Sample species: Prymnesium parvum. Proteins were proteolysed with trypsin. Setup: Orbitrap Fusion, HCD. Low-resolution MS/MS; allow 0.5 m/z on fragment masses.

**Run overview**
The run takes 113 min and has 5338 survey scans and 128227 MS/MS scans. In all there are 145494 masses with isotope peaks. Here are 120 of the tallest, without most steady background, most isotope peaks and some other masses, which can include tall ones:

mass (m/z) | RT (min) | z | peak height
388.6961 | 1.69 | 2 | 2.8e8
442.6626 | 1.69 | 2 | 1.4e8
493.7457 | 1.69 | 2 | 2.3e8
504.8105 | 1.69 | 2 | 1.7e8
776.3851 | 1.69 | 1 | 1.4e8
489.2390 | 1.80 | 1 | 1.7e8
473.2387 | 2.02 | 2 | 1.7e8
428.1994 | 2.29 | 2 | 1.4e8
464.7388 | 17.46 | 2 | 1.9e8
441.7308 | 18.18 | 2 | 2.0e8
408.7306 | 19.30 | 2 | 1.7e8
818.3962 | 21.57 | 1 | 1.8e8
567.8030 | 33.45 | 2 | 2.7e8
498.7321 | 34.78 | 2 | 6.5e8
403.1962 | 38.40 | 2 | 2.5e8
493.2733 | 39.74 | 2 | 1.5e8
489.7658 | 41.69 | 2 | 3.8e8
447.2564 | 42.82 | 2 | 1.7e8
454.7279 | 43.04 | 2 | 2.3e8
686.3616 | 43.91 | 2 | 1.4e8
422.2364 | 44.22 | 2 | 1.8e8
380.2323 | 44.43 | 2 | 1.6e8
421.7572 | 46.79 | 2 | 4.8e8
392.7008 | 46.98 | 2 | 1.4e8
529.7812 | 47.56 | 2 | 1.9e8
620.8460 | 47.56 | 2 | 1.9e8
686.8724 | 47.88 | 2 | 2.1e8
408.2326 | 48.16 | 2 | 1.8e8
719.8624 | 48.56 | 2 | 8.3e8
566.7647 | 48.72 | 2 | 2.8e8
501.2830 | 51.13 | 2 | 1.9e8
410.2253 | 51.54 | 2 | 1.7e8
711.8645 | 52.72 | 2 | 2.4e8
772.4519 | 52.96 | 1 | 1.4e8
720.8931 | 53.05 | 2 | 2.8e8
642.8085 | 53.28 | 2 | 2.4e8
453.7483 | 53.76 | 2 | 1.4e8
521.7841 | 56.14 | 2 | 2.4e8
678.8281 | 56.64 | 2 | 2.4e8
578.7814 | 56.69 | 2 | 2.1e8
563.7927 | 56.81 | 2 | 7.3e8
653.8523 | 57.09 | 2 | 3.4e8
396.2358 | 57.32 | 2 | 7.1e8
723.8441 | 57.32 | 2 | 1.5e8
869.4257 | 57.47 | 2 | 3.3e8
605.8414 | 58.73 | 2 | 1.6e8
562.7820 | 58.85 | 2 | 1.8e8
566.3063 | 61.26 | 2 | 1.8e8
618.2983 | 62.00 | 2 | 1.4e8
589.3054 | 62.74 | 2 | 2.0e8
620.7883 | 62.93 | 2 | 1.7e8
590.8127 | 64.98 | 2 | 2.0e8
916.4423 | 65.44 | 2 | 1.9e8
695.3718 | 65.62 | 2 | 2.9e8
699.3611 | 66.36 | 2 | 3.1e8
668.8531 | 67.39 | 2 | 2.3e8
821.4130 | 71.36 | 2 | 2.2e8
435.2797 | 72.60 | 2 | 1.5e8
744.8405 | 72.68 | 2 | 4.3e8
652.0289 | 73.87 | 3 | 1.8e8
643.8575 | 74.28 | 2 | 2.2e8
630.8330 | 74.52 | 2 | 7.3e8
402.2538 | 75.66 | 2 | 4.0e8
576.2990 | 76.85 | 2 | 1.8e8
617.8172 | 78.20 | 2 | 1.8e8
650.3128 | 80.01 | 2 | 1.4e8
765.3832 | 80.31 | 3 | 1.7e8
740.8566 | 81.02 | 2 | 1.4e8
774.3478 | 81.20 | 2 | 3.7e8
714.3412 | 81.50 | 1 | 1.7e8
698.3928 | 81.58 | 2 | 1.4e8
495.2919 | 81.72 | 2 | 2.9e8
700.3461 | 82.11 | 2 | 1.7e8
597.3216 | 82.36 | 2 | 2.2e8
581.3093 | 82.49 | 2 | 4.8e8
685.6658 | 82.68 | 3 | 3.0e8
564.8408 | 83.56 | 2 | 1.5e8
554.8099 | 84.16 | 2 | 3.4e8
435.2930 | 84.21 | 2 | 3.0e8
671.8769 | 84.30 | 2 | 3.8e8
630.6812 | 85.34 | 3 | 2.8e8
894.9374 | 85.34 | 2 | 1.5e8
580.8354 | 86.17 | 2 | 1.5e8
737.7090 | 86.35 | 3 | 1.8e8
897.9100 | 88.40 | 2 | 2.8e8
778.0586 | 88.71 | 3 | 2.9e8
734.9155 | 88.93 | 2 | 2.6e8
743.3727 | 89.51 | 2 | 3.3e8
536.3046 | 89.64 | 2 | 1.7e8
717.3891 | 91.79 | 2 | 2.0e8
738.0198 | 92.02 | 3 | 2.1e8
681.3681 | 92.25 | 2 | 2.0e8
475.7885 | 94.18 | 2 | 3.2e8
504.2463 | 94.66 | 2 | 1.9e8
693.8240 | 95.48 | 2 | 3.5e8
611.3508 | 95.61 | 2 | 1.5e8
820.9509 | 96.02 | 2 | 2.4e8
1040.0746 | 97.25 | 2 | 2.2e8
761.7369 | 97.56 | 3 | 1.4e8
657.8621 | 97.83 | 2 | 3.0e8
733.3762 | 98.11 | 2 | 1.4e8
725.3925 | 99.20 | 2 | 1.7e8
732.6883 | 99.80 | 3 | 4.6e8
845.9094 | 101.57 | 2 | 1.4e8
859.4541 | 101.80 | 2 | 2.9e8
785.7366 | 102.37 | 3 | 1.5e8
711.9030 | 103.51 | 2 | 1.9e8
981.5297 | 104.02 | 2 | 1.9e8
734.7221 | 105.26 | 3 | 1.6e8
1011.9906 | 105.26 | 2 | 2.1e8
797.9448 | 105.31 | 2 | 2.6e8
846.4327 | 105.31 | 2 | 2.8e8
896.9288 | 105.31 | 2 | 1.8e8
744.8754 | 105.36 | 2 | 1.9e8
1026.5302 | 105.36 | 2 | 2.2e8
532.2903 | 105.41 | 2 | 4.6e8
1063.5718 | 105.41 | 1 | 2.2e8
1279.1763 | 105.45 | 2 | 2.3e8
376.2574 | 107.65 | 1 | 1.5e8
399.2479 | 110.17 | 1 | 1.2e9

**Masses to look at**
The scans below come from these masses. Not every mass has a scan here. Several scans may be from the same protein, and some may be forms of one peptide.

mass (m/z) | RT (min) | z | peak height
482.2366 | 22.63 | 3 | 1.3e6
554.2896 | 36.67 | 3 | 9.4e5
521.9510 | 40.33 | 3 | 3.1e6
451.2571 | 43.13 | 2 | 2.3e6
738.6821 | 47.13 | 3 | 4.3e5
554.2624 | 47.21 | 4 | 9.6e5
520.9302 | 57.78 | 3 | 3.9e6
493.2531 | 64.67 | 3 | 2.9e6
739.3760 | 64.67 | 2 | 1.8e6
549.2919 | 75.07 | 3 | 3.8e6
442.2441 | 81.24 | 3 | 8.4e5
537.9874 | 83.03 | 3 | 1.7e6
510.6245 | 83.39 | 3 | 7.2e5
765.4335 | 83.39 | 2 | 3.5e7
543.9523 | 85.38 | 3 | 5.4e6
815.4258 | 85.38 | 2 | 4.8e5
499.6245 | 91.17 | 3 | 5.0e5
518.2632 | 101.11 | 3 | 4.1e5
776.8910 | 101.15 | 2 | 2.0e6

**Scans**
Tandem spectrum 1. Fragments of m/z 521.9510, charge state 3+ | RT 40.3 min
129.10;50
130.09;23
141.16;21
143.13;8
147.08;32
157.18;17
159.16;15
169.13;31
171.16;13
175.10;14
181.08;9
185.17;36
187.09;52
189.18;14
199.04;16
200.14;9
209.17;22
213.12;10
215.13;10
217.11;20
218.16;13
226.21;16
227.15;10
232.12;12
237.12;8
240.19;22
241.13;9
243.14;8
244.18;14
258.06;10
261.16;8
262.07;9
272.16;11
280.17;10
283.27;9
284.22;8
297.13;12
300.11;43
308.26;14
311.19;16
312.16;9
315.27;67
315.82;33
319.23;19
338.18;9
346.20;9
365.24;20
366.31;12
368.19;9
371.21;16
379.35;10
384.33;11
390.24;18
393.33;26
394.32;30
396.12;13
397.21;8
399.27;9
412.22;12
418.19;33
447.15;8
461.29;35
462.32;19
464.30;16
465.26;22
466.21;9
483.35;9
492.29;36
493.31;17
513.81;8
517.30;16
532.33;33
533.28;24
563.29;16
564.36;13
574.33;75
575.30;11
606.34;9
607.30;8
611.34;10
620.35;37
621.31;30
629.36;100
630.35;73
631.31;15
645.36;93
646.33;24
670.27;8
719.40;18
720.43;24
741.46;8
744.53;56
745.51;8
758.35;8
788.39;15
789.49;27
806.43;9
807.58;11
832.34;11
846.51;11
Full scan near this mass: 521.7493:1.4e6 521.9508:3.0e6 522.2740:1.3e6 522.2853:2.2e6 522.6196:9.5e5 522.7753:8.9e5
Plausible peptides:
#1 LAAHVAGVSEPAAATAK, 0.99
Protein: formate C-acetyltransferase (AB1Y20_021659, A0AB34JJA9)
Annotation: 129.10 = y1-H2O, 147.08 = y1, 157.18 = a2, 185.17 = b2, 218.16 = y2, 315.27 = y7²⁺, 319.23 = y3, 390.24 = y4, 393.33 = b4, 461.29 = y5, 492.29 = b5, 532.33 = y6, 563.29 = b6, 611.34 = y7-H2O, 620.35 = b7, 629.36 = y7, 719.40 = b8, 741.46 = y8-NH3, 758.35 = y8, 806.43 = b9

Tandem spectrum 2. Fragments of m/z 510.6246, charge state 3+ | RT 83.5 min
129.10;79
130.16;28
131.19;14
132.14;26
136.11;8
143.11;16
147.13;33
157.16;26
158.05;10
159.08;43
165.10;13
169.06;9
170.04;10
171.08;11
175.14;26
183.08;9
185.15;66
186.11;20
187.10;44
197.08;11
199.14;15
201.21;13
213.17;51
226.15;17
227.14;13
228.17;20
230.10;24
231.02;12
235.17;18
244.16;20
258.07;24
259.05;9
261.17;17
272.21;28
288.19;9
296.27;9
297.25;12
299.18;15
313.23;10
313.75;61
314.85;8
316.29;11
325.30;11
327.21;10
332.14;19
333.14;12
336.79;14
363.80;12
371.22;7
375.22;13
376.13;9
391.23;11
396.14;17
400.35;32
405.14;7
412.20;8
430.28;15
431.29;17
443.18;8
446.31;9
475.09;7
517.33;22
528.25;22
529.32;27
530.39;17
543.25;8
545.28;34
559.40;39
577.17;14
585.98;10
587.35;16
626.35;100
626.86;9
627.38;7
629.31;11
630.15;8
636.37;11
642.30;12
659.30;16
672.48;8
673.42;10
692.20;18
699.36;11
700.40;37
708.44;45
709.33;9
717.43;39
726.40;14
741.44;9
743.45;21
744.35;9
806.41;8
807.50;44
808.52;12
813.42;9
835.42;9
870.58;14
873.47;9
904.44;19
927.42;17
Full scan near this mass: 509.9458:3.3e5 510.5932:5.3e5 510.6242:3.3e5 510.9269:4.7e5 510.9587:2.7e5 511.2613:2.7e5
Plausible peptides:
#1 VGAVFSVSGPVVVANK, 0.98
Protein: H(+)-transporting two-sector ATPase (AB1Y20_014614, A0AB34IDL3)
Annotation: 129.10 = a2 or y1-H2O, 147.13 = y1, 157.16 = b2, 228.17 = b3, 261.17 = y2, 327.21 = b4, 332.14 = y3, 431.29 = y4, 543.25 = b6-H2O, 626.35 = b14-H2O²⁺, 629.31 = y6, 708.44 = y7-H2O, 709.33 = y7-H2O iso1, 726.40 = y7, 870.58 = y9

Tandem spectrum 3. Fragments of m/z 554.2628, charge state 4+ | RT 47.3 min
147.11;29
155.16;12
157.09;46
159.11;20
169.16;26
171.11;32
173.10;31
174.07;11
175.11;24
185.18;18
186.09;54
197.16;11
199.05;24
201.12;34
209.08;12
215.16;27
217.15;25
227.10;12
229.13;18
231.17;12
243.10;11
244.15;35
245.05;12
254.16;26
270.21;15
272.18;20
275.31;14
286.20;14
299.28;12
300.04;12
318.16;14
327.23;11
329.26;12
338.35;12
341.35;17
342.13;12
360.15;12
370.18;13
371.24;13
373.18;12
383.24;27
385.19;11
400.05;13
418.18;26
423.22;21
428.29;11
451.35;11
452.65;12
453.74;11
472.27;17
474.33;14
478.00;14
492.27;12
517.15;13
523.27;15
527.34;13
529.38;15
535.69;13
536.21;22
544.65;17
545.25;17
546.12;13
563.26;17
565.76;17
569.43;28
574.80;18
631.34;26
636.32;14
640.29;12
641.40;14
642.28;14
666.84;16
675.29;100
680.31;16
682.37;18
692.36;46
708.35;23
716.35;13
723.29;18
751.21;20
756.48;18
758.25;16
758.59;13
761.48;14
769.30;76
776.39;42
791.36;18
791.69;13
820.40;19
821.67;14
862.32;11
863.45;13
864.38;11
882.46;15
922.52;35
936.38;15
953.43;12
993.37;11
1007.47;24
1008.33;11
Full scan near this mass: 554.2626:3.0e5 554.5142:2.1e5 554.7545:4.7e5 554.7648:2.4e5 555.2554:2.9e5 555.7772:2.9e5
Plausible peptides:
#1 RPEPSDSLALEDKTPGC[+57.0215]EGR, 0.99
Protein: Dynein intermediate chain (AB1Y20_017405, A0AB34JN29)
Annotation: 157.09 = y1-H2O, 175.11 = y1, 215.16 = y2-NH3, 254.16 = b2, 383.24 = b3, 385.19 = b7²⁺, 574.80 = y10²⁺, 631.34 = y11²⁺, 666.84 = y12²⁺, 675.29 = y6, 682.37 = b6, 769.30 = b7, 776.39 = y7, 882.46 = b8, 953.43 = b9

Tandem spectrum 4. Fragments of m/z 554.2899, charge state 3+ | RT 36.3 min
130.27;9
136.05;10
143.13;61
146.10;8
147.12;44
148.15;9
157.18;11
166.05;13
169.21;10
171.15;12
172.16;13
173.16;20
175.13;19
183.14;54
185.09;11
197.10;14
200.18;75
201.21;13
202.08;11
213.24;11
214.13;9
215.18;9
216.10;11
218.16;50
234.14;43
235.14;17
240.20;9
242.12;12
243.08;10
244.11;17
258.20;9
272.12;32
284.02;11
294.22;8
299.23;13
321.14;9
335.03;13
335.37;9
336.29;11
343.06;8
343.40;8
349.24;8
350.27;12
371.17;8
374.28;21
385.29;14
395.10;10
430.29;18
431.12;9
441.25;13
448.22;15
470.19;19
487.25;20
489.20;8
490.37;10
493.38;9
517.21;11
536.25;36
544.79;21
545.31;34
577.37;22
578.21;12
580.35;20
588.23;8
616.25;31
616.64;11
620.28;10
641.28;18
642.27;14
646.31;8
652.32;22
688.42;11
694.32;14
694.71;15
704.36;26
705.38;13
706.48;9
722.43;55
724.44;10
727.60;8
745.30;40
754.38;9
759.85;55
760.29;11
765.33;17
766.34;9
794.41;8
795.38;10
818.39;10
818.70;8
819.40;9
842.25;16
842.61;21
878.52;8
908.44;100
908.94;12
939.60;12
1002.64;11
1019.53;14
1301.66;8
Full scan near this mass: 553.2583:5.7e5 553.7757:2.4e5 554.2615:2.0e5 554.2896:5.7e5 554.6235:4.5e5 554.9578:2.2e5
Plausible peptides:
#1 AAAARPPSPPVESPDAK, 0.99
Protein: Lipoyl-binding domain-containing protein (AB1Y20_022087, A0AB34JHS5)
Annotation: 143.13 = b2, 147.12 = y1, 200.18 = y2-H2O, 218.16 = y2, 430.29 = y4, 441.25 = b5, 470.19 = y9²⁺, 517.21 = y5, 616.25 = b13²⁺, 646.31 = y6, 704.36 = b8-H2O, 705.38 = b8-H2O iso1, 722.43 = b8 or b15²⁺, 724.44 = y14²⁺, 745.30 = y7, 759.85 = y15²⁺, 795.38 = y16²⁺, 939.60 = y9

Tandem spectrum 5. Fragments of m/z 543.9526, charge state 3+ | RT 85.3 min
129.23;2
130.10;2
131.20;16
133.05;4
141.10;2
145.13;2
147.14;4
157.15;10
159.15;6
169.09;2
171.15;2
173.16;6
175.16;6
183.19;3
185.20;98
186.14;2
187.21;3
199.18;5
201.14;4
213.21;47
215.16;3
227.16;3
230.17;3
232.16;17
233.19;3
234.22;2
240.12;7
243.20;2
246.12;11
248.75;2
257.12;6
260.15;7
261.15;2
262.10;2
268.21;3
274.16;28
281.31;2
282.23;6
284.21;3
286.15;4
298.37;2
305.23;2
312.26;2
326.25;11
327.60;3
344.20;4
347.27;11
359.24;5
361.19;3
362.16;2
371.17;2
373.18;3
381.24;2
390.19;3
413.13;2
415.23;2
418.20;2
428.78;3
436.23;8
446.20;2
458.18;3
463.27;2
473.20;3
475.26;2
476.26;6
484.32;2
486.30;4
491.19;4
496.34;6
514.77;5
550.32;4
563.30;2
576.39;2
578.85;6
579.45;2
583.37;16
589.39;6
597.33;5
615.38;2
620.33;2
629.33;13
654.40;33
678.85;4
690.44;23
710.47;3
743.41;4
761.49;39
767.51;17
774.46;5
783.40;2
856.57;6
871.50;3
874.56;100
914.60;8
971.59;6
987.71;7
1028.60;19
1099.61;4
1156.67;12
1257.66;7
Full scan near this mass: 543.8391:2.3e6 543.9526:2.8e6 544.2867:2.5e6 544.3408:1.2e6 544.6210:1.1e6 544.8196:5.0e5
Plausible peptides:
#1 IC[+57.0215]VTGAGGFIASHLAR, 0.99
Protein: NAD-dependent epimerase/dehydratase domain-containing protein (AB1Y20_003681, A0AB34J5H8)
Annotation: 157.15 = y1-H2O, 175.16 = y1, 246.12 = y2 or a2, 274.16 = b2, 359.24 = y3, 373.18 = b3, 486.30 = y9²⁺, 496.34 = y4, 514.77 = y10²⁺, 550.32 = y11²⁺, 578.85 = y12²⁺, 583.37 = y5, 629.33 = y13²⁺, 654.40 = y6, 767.51 = y7, 914.60 = y8, 971.59 = y9, 1028.60 = y10, 1099.61 = y11, 1156.67 = y12, 1257.66 = y13

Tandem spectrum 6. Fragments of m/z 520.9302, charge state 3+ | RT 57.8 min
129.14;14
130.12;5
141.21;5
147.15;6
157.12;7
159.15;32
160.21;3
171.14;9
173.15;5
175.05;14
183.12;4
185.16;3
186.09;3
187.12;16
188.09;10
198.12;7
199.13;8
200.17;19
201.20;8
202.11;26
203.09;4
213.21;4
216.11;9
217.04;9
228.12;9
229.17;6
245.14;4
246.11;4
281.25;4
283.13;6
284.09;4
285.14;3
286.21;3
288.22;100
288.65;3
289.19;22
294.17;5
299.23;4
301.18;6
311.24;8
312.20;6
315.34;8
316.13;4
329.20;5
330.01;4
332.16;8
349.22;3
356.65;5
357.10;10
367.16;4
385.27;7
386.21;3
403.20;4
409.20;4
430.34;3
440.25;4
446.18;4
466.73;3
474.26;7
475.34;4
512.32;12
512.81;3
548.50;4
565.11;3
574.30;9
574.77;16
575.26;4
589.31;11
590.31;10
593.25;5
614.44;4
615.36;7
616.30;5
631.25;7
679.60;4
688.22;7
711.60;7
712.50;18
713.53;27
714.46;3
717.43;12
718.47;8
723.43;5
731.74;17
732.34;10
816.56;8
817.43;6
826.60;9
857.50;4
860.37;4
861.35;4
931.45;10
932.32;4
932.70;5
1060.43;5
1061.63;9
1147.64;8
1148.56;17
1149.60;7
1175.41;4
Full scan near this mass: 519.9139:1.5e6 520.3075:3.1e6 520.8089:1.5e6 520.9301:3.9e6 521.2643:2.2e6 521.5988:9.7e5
Plausible peptides:
#1 VSNLSEDVKDADLR, 0.99
Protein: Eukaryotic translation initiation factor 3 subunit G (AB1Y20_009192, A0AB34K1G2)
Annotation: 157.12 = y1-H2O, 159.15 = a2, 175.05 = y1, 187.12 = b2, 202.11 = y3²⁺, 283.13 = b3-H2O, 288.22 = y2, 301.18 = b3, 385.27 = y3-H2O, 403.20 = y3, 474.26 = y4, 574.77 = y10²⁺, 589.31 = y5, 717.43 = y6, 731.74 = y13²⁺, 816.56 = y7, 931.45 = y8, 932.32 = y8 iso1, 1147.64 = y10

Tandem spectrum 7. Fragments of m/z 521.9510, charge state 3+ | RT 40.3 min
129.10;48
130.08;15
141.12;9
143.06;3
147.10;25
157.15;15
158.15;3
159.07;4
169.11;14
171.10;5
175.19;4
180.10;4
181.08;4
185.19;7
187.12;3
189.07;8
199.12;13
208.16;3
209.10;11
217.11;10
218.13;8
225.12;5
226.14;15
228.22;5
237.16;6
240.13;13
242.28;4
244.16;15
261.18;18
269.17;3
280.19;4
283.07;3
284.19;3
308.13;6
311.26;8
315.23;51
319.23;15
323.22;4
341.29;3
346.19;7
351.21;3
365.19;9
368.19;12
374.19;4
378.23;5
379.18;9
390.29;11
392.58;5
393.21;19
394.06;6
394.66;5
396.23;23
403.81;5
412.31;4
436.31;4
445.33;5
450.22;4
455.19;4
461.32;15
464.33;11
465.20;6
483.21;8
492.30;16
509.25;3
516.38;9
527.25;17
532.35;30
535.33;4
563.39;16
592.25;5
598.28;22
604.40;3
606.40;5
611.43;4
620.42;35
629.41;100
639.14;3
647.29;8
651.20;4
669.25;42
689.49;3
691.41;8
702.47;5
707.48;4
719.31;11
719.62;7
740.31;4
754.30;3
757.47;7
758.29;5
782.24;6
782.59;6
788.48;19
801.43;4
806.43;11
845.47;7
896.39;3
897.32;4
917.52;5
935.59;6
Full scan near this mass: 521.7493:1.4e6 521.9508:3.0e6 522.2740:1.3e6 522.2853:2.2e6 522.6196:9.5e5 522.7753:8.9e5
The same precursor as scan 1 and at about the same time. The peaks in common include that scan's b9, y1, y3, y4, y5, y6, y7 and y7²⁺.
Plausible peptides:
#1 LAAHVAGVSEPAAATAK, 0.99
Protein: formate C-acetyltransferase (AB1Y20_021659, A0AB34JJA9)
Annotation: 129.10 = y1-H2O, 147.10 = y1, 157.15 = a2, 185.19 = b2, 228.22 = a3, 315.23 = y7²⁺, 319.23 = y3, 390.29 = y4, 393.21 = b4, 394.06 = b4 iso1, 403.81 = b9²⁺, 461.32 = y5, 492.30 = b5, 532.35 = y6, 563.39 = b6, 611.43 = y7-H2O, 620.42 = b7, 629.41 = y7, 719.31 = b8, 788.48 = b9-H2O, 806.43 = b9, 845.47 = y9, 935.59 = b10

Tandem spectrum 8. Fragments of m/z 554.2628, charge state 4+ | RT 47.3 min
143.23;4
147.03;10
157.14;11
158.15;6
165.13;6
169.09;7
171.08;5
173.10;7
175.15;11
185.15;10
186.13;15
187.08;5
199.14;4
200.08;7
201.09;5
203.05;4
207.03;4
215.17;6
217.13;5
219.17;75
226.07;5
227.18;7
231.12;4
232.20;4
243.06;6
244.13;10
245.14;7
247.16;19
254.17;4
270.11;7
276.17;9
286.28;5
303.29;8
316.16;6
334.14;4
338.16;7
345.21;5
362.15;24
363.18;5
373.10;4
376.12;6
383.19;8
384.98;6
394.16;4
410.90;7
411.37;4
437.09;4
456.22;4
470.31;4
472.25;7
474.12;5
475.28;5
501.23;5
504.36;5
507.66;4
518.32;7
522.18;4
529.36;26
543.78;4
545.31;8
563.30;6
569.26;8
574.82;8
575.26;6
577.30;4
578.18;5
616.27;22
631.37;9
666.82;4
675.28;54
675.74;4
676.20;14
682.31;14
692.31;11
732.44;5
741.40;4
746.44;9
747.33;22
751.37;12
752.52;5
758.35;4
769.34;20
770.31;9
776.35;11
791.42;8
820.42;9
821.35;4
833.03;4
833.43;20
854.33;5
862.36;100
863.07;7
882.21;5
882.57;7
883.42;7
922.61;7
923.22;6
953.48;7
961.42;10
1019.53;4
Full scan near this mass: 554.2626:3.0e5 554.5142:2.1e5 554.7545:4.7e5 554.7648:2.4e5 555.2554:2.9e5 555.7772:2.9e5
The same precursor as scan 3 and at about the same time. Recurring here: scan 3's b7, b9, y1, y6, y7, y10²⁺, y11²⁺ and y12²⁺.
Plausible peptides:
#1 RPEPSDSLALEDKTPGC[+57.0215]EGR, 0.99
Protein: Dynein intermediate chain (AB1Y20_017405, A0AB34JN29)
Annotation: 157.14 = y1-H2O, 175.15 = y1, 254.17 = b2, 383.19 = b3, 574.82 = y10²⁺, 578.18 = y5, 631.37 = y11²⁺, 666.82 = y12²⁺, 675.28 = y6, 682.31 = b6, 751.37 = b7-H2O, 752.52 = b7-H2O iso1, 769.34 = b7, 776.35 = y7, 953.48 = b9, 1019.53 = y9

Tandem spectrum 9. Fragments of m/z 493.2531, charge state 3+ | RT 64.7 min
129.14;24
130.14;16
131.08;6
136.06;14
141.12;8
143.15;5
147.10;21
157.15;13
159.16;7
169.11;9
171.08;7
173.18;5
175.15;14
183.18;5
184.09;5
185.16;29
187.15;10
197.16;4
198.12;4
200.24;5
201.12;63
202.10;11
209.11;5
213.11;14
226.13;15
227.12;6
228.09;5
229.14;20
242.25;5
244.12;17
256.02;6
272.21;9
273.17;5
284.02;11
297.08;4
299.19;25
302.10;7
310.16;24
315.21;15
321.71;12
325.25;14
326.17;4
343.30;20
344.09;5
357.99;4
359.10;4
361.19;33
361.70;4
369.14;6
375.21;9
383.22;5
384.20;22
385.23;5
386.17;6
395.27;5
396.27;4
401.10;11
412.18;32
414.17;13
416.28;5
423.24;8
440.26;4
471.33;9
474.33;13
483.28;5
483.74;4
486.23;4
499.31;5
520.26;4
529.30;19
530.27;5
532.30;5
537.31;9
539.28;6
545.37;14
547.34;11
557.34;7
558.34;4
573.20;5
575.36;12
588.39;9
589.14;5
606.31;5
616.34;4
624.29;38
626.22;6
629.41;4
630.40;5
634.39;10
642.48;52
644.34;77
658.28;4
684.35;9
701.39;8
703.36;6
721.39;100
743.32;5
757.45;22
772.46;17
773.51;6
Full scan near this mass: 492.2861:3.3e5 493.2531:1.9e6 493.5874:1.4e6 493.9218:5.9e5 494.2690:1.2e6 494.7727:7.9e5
Plausible peptides:
#1 DKVADDLPSNLYK, 0.99
Protein: Photosynthesis system II assembly factor Ycf48/Hcf136-like domain-containing protein (AB1Y20_020750, A0AB34K0B2)
Annotation: 129.14 = y1-H2O, 136.06 = Imm-Y, 147.10 = y1, 226.13 = b2-H2O, 244.12 = b2, 310.16 = y2, 315.21 = a3, 343.30 = b3, 361.19 = y6²⁺, 414.17 = b4, 423.24 = y3, 471.33 = b9²⁺, 529.30 = b5, 530.27 = b5 iso1, 537.31 = y4, 606.31 = y5-H2O, 624.29 = y5, 644.34 = b6, 721.39 = y6, 757.45 = b7

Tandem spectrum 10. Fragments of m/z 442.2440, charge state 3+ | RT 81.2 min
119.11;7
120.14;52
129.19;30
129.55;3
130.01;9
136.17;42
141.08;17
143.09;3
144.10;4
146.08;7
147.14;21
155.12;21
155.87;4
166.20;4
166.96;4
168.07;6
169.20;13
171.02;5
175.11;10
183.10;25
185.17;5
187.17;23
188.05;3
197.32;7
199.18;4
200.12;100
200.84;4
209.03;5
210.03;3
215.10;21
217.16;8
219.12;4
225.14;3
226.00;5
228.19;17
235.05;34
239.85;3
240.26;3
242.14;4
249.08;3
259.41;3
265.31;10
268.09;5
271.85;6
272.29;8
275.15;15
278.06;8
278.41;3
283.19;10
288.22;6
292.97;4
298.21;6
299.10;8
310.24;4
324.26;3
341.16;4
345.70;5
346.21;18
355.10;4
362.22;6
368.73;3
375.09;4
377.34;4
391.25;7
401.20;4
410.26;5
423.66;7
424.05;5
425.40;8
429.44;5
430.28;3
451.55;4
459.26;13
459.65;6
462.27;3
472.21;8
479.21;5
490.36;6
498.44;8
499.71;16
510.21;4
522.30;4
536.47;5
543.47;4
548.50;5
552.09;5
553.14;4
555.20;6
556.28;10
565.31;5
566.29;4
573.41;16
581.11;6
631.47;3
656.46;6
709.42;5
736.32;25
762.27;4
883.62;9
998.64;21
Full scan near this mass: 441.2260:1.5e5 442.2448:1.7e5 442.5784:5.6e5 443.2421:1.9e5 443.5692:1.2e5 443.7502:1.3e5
Plausible peptides:
#1 NIVDFYNLAKK, 0.99
Protein: H(+)-transporting two-sector ATPase (AB1Y20_014614, A0AB34IDL3)
Annotation: 120.14 = Imm-F, 129.19 = y1-H2O, 136.17 = Imm-Y, 147.14 = y1, 200.12 = a2, 228.19 = b2, 275.15 = y2, 299.10 = a3, 346.21 = y3, 459.26 = y4, 499.71 = y8²⁺, 573.41 = y5, 736.32 = y6, 883.62 = y7, 998.64 = y8

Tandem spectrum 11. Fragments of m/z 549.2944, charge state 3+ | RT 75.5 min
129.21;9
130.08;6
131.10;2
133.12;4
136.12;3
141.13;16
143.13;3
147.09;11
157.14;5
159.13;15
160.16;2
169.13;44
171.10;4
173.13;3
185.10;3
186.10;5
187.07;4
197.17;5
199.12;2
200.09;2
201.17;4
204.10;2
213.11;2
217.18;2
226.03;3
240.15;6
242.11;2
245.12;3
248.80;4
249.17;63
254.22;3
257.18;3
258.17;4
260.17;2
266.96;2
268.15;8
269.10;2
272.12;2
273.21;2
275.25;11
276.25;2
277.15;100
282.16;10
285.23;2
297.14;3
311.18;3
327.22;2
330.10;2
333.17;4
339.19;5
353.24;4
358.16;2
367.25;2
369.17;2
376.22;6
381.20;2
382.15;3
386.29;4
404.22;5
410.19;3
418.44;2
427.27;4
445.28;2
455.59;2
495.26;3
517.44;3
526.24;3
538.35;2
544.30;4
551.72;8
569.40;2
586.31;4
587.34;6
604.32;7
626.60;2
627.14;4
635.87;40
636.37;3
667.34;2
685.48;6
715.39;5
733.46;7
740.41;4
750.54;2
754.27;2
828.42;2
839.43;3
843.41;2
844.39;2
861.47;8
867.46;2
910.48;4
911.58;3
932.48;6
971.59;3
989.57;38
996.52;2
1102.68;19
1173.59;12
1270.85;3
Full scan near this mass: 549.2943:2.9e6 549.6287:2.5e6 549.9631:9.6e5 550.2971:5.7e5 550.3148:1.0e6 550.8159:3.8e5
Plausible peptides:
#1 FEVPAIGAQESLEKK, 0.99
Protein: H(+)-transporting two-sector ATPase (AB1Y20_014614, A0AB34IDL3)
Annotation: 129.21 = y1-H2O, 147.09 = y1, 249.17 = a2, 258.17 = y2-NH3, 275.25 = y2, 277.15 = b2, 282.16 = y7-H2O³⁺ or y7-NH3³⁺, 376.22 = b3, 404.22 = y3, 495.26 = y9²⁺, 517.44 = y4, 544.30 = b5, 604.32 = y5, 635.87 = y12²⁺, 685.48 = y13²⁺, 715.39 = y6-H2O, 733.46 = y6, 861.47 = y7, 932.48 = y8, 989.57 = y9, 1102.68 = y10, 1173.59 = y11, 1270.85 = y12

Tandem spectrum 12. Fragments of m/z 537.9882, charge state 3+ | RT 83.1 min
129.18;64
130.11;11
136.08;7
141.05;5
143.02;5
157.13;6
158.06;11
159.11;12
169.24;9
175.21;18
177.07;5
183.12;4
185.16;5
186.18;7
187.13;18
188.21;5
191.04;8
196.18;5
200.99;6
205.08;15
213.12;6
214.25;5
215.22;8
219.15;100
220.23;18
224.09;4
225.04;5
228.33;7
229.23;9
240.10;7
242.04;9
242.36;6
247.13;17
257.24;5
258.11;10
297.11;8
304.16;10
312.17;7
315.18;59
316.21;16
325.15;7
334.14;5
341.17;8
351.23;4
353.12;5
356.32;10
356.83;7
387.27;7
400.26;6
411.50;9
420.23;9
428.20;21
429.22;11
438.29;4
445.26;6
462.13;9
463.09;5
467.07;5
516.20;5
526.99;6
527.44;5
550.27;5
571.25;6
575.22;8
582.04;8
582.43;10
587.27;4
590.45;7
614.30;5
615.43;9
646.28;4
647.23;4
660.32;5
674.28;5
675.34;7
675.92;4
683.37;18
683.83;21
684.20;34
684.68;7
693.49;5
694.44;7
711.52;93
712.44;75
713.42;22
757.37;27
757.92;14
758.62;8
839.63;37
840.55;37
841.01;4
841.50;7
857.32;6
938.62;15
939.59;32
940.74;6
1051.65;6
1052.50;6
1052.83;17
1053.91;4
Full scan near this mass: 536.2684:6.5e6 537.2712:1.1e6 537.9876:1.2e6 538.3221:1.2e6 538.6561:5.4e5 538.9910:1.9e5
Plausible peptides:
#1 VFGEQLVKPGGIIVR, 0.99
Protein: Large ribosomal subunit protein bL27c (AB1Y20_014305, A0AB34IEK9)
Annotation: 157.13 = y1-H2O, 158.06 = y1-NH3, 175.21 = y1, 219.15 = a2, 229.23 = b2-H2O, 247.13 = b2, 257.24 = y2-NH3, 304.16 = b3, 356.32 = y7²⁺, 420.23 = y8²⁺, 590.45 = y11²⁺, 683.83 = y13²⁺, 711.52 = y7, 757.37 = y14²⁺, 839.63 = y8, 938.62 = y9

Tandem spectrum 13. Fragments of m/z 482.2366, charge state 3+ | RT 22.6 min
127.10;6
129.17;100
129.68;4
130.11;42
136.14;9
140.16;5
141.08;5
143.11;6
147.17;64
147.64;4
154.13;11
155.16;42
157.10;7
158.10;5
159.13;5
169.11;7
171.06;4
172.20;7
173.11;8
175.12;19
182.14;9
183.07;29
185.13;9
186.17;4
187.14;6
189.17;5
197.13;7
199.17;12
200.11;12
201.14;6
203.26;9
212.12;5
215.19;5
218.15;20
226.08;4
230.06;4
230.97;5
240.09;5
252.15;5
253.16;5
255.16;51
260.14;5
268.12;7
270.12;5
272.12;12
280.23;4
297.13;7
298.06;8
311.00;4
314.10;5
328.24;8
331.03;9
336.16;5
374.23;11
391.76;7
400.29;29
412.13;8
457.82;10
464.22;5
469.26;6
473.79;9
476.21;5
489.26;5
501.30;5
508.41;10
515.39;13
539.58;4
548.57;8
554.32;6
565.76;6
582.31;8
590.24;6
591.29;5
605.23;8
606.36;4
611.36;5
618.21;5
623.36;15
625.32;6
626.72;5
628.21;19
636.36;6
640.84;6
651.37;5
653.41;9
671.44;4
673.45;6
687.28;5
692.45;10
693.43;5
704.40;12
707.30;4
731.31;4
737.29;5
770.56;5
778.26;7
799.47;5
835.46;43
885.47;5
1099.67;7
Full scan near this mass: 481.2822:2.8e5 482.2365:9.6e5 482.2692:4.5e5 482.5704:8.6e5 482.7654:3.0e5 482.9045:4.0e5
Plausible peptides:
#1 QADDTDQRPSLAK, 0.99
Protein: K Homology domain-containing protein (AB1Y20_015975, A0AB34K2A1)
Annotation: 129.17 = y1-H2O, 147.17 = y1, 172.20 = a2, 182.14 = b2-H2O, 183.07 = b2-NH3, 200.11 = b2, 218.15 = y2, 297.13 = b3-H2O, 400.29 = y7²⁺ or y4-H2O, 412.13 = b4-H2O, 457.82 = y8²⁺, 508.41 = y9²⁺, 515.39 = y5, 565.76 = y10²⁺, 623.36 = y11²⁺, 628.21 = b6-H2O, 653.41 = y6-H2O, 671.44 = y6, 799.47 = y7

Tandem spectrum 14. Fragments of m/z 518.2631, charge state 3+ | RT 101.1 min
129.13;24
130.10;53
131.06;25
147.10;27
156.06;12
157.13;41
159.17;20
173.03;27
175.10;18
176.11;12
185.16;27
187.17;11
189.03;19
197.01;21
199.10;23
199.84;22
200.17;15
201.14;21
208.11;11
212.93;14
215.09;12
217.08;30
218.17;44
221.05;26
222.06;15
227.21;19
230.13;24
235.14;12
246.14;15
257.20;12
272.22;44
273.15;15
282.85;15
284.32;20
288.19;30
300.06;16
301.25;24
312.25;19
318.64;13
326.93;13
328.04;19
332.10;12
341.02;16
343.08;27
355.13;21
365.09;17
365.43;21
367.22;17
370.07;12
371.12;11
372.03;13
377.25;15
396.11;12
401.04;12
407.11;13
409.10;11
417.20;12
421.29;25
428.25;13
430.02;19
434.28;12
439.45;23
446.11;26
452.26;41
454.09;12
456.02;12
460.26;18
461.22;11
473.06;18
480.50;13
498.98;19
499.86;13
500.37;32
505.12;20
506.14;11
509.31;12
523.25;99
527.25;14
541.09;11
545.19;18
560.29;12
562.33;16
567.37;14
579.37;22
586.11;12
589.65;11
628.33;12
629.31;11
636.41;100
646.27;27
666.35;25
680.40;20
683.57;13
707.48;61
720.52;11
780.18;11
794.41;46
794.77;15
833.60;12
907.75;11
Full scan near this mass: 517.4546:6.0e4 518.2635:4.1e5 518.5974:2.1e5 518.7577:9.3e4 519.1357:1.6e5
Plausible peptides:
#1 TDTQAELSALASFAK, 0.99
Protein: formate C-acetyltransferase (AB1Y20_021659, A0AB34JJA9)
Annotation: 129.13 = y1-H2O, 130.10 = y1-NH3, 147.10 = y1, 199.10 = b2-H2O, 201.14 = y2-NH3, 217.08 = b2, 218.17 = y2, 434.28 = y4-H2O, 446.11 = b4, 452.26 = y4, 523.25 = y5, 636.41 = y6, 646.27 = b6, 707.48 = y7, 794.41 = y8

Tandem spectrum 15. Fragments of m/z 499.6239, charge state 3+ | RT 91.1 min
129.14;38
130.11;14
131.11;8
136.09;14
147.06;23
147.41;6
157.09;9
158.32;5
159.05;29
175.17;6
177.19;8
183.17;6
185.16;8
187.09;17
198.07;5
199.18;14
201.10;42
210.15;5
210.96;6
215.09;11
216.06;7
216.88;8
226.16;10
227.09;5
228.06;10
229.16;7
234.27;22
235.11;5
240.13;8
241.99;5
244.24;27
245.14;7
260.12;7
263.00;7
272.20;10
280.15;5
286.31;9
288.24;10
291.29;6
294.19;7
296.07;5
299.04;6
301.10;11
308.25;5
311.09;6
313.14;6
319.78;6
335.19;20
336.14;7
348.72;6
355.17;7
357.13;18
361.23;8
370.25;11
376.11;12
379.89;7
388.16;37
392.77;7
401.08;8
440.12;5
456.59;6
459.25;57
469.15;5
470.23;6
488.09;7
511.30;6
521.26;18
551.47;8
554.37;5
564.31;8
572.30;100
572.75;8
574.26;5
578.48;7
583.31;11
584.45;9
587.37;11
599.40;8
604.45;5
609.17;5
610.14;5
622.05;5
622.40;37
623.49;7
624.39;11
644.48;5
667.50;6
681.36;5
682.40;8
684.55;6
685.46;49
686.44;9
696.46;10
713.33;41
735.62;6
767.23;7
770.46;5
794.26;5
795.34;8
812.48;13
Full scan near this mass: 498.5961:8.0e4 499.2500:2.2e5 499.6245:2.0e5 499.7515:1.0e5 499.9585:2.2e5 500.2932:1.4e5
Plausible peptides:
#1 DLKLENVLLASGPK, 0.99
Protein: Protein kinase domain-containing protein (AB1Y20_013284, A0AB34IL67)
Annotation: 129.14 = y1-H2O, 147.06 = y1, 201.10 = a2, 226.16 = y2-H2O, 244.24 = y2, 301.10 = y3, 357.13 = b3, 388.16 = y4, 459.25 = y5, 470.23 = b4, 572.30 = y6, 685.46 = y7, 686.44 = y7 iso1, 713.33 = b6, 812.48 = b7

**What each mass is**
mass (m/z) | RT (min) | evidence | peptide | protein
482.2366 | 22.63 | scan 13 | QADDTDQRPSLAK | K Homology domain-containing protein (A0AB34K2A1)
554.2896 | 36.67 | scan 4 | AAAARPPSPPVESPDAK | Lipoyl-binding domain-containing protein (A0AB34JHS5)
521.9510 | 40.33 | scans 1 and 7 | LAAHVAGVSEPAAATAK | formate C-acetyltransferase (A0AB34JJA9)
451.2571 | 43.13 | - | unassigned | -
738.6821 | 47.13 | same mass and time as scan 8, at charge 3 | RPEPSDSLALEDKTPGC[+57.0215]EGR | Dynein intermediate chain (A0AB34JN29)
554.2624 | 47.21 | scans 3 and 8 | RPEPSDSLALEDKTPGC[+57.0215]EGR | Dynein intermediate chain (A0AB34JN29)
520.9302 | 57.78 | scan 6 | VSNLSEDVKDADLR | Eukaryotic translation initiation factor 3 subunit G (A0AB34K1G2)
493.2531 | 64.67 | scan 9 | DKVADDLPSNLYK | Photosynthesis system II assembly factor Ycf48/Hcf136-like domain-containing protein (A0AB34K0B2)
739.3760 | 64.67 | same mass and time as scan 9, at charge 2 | DKVADDLPSNLYK | Photosynthesis system II assembly factor Ycf48/Hcf136-like domain-containing protein (A0AB34K0B2)
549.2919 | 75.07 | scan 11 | FEVPAIGAQESLEKK | H(+)-transporting two-sector ATPase (A0AB34IDL3)
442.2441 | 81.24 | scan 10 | NIVDFYNLAKK | H(+)-transporting two-sector ATPase (A0AB34IDL3)
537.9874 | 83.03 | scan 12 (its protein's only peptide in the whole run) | VFGEQLVKPGGIIVR | Large ribosomal subunit protein bL27c (A0AB34IEK9) (rests on one peptide)
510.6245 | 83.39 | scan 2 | VGAVFSVSGPVVVANK | H(+)-transporting two-sector ATPase (A0AB34IDL3)
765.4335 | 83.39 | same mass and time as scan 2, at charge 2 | VGAVFSVSGPVVVANK | H(+)-transporting two-sector ATPase (A0AB34IDL3)
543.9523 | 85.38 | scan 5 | IC[+57.0215]VTGAGGFIASHLAR | NAD-dependent epimerase/dehydratase domain-containing protein (A0AB34J5H8)
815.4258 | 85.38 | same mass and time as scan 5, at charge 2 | IC[+57.0215]VTGAGGFIASHLAR | NAD-dependent epimerase/dehydratase domain-containing protein (A0AB34J5H8)
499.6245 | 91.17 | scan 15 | DLKLENVLLASGPK | Protein kinase domain-containing protein (A0AB34IL67)
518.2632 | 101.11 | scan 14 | TDTQAELSALASFAK | formate C-acetyltransferase (A0AB34JJA9)
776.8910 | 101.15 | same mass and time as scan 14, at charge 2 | TDTQAELSALASFAK | formate C-acetyltransferase (A0AB34JJA9)

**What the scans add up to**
- Scans 1, 7 and 14: 2 peptides of formate C-acetyltransferase (AB1Y20_021659, A0AB34JJA9). These scans cover residues 935-951 and 977-991 of its 1079 residues.
- Scans 2, 10 and 11: 3 peptides of H(+)-transporting two-sector ATPase (AB1Y20_014614, A0AB34IDL3). These scans cover residues 5-20, 529-539 and 571-585 of its 602 residues.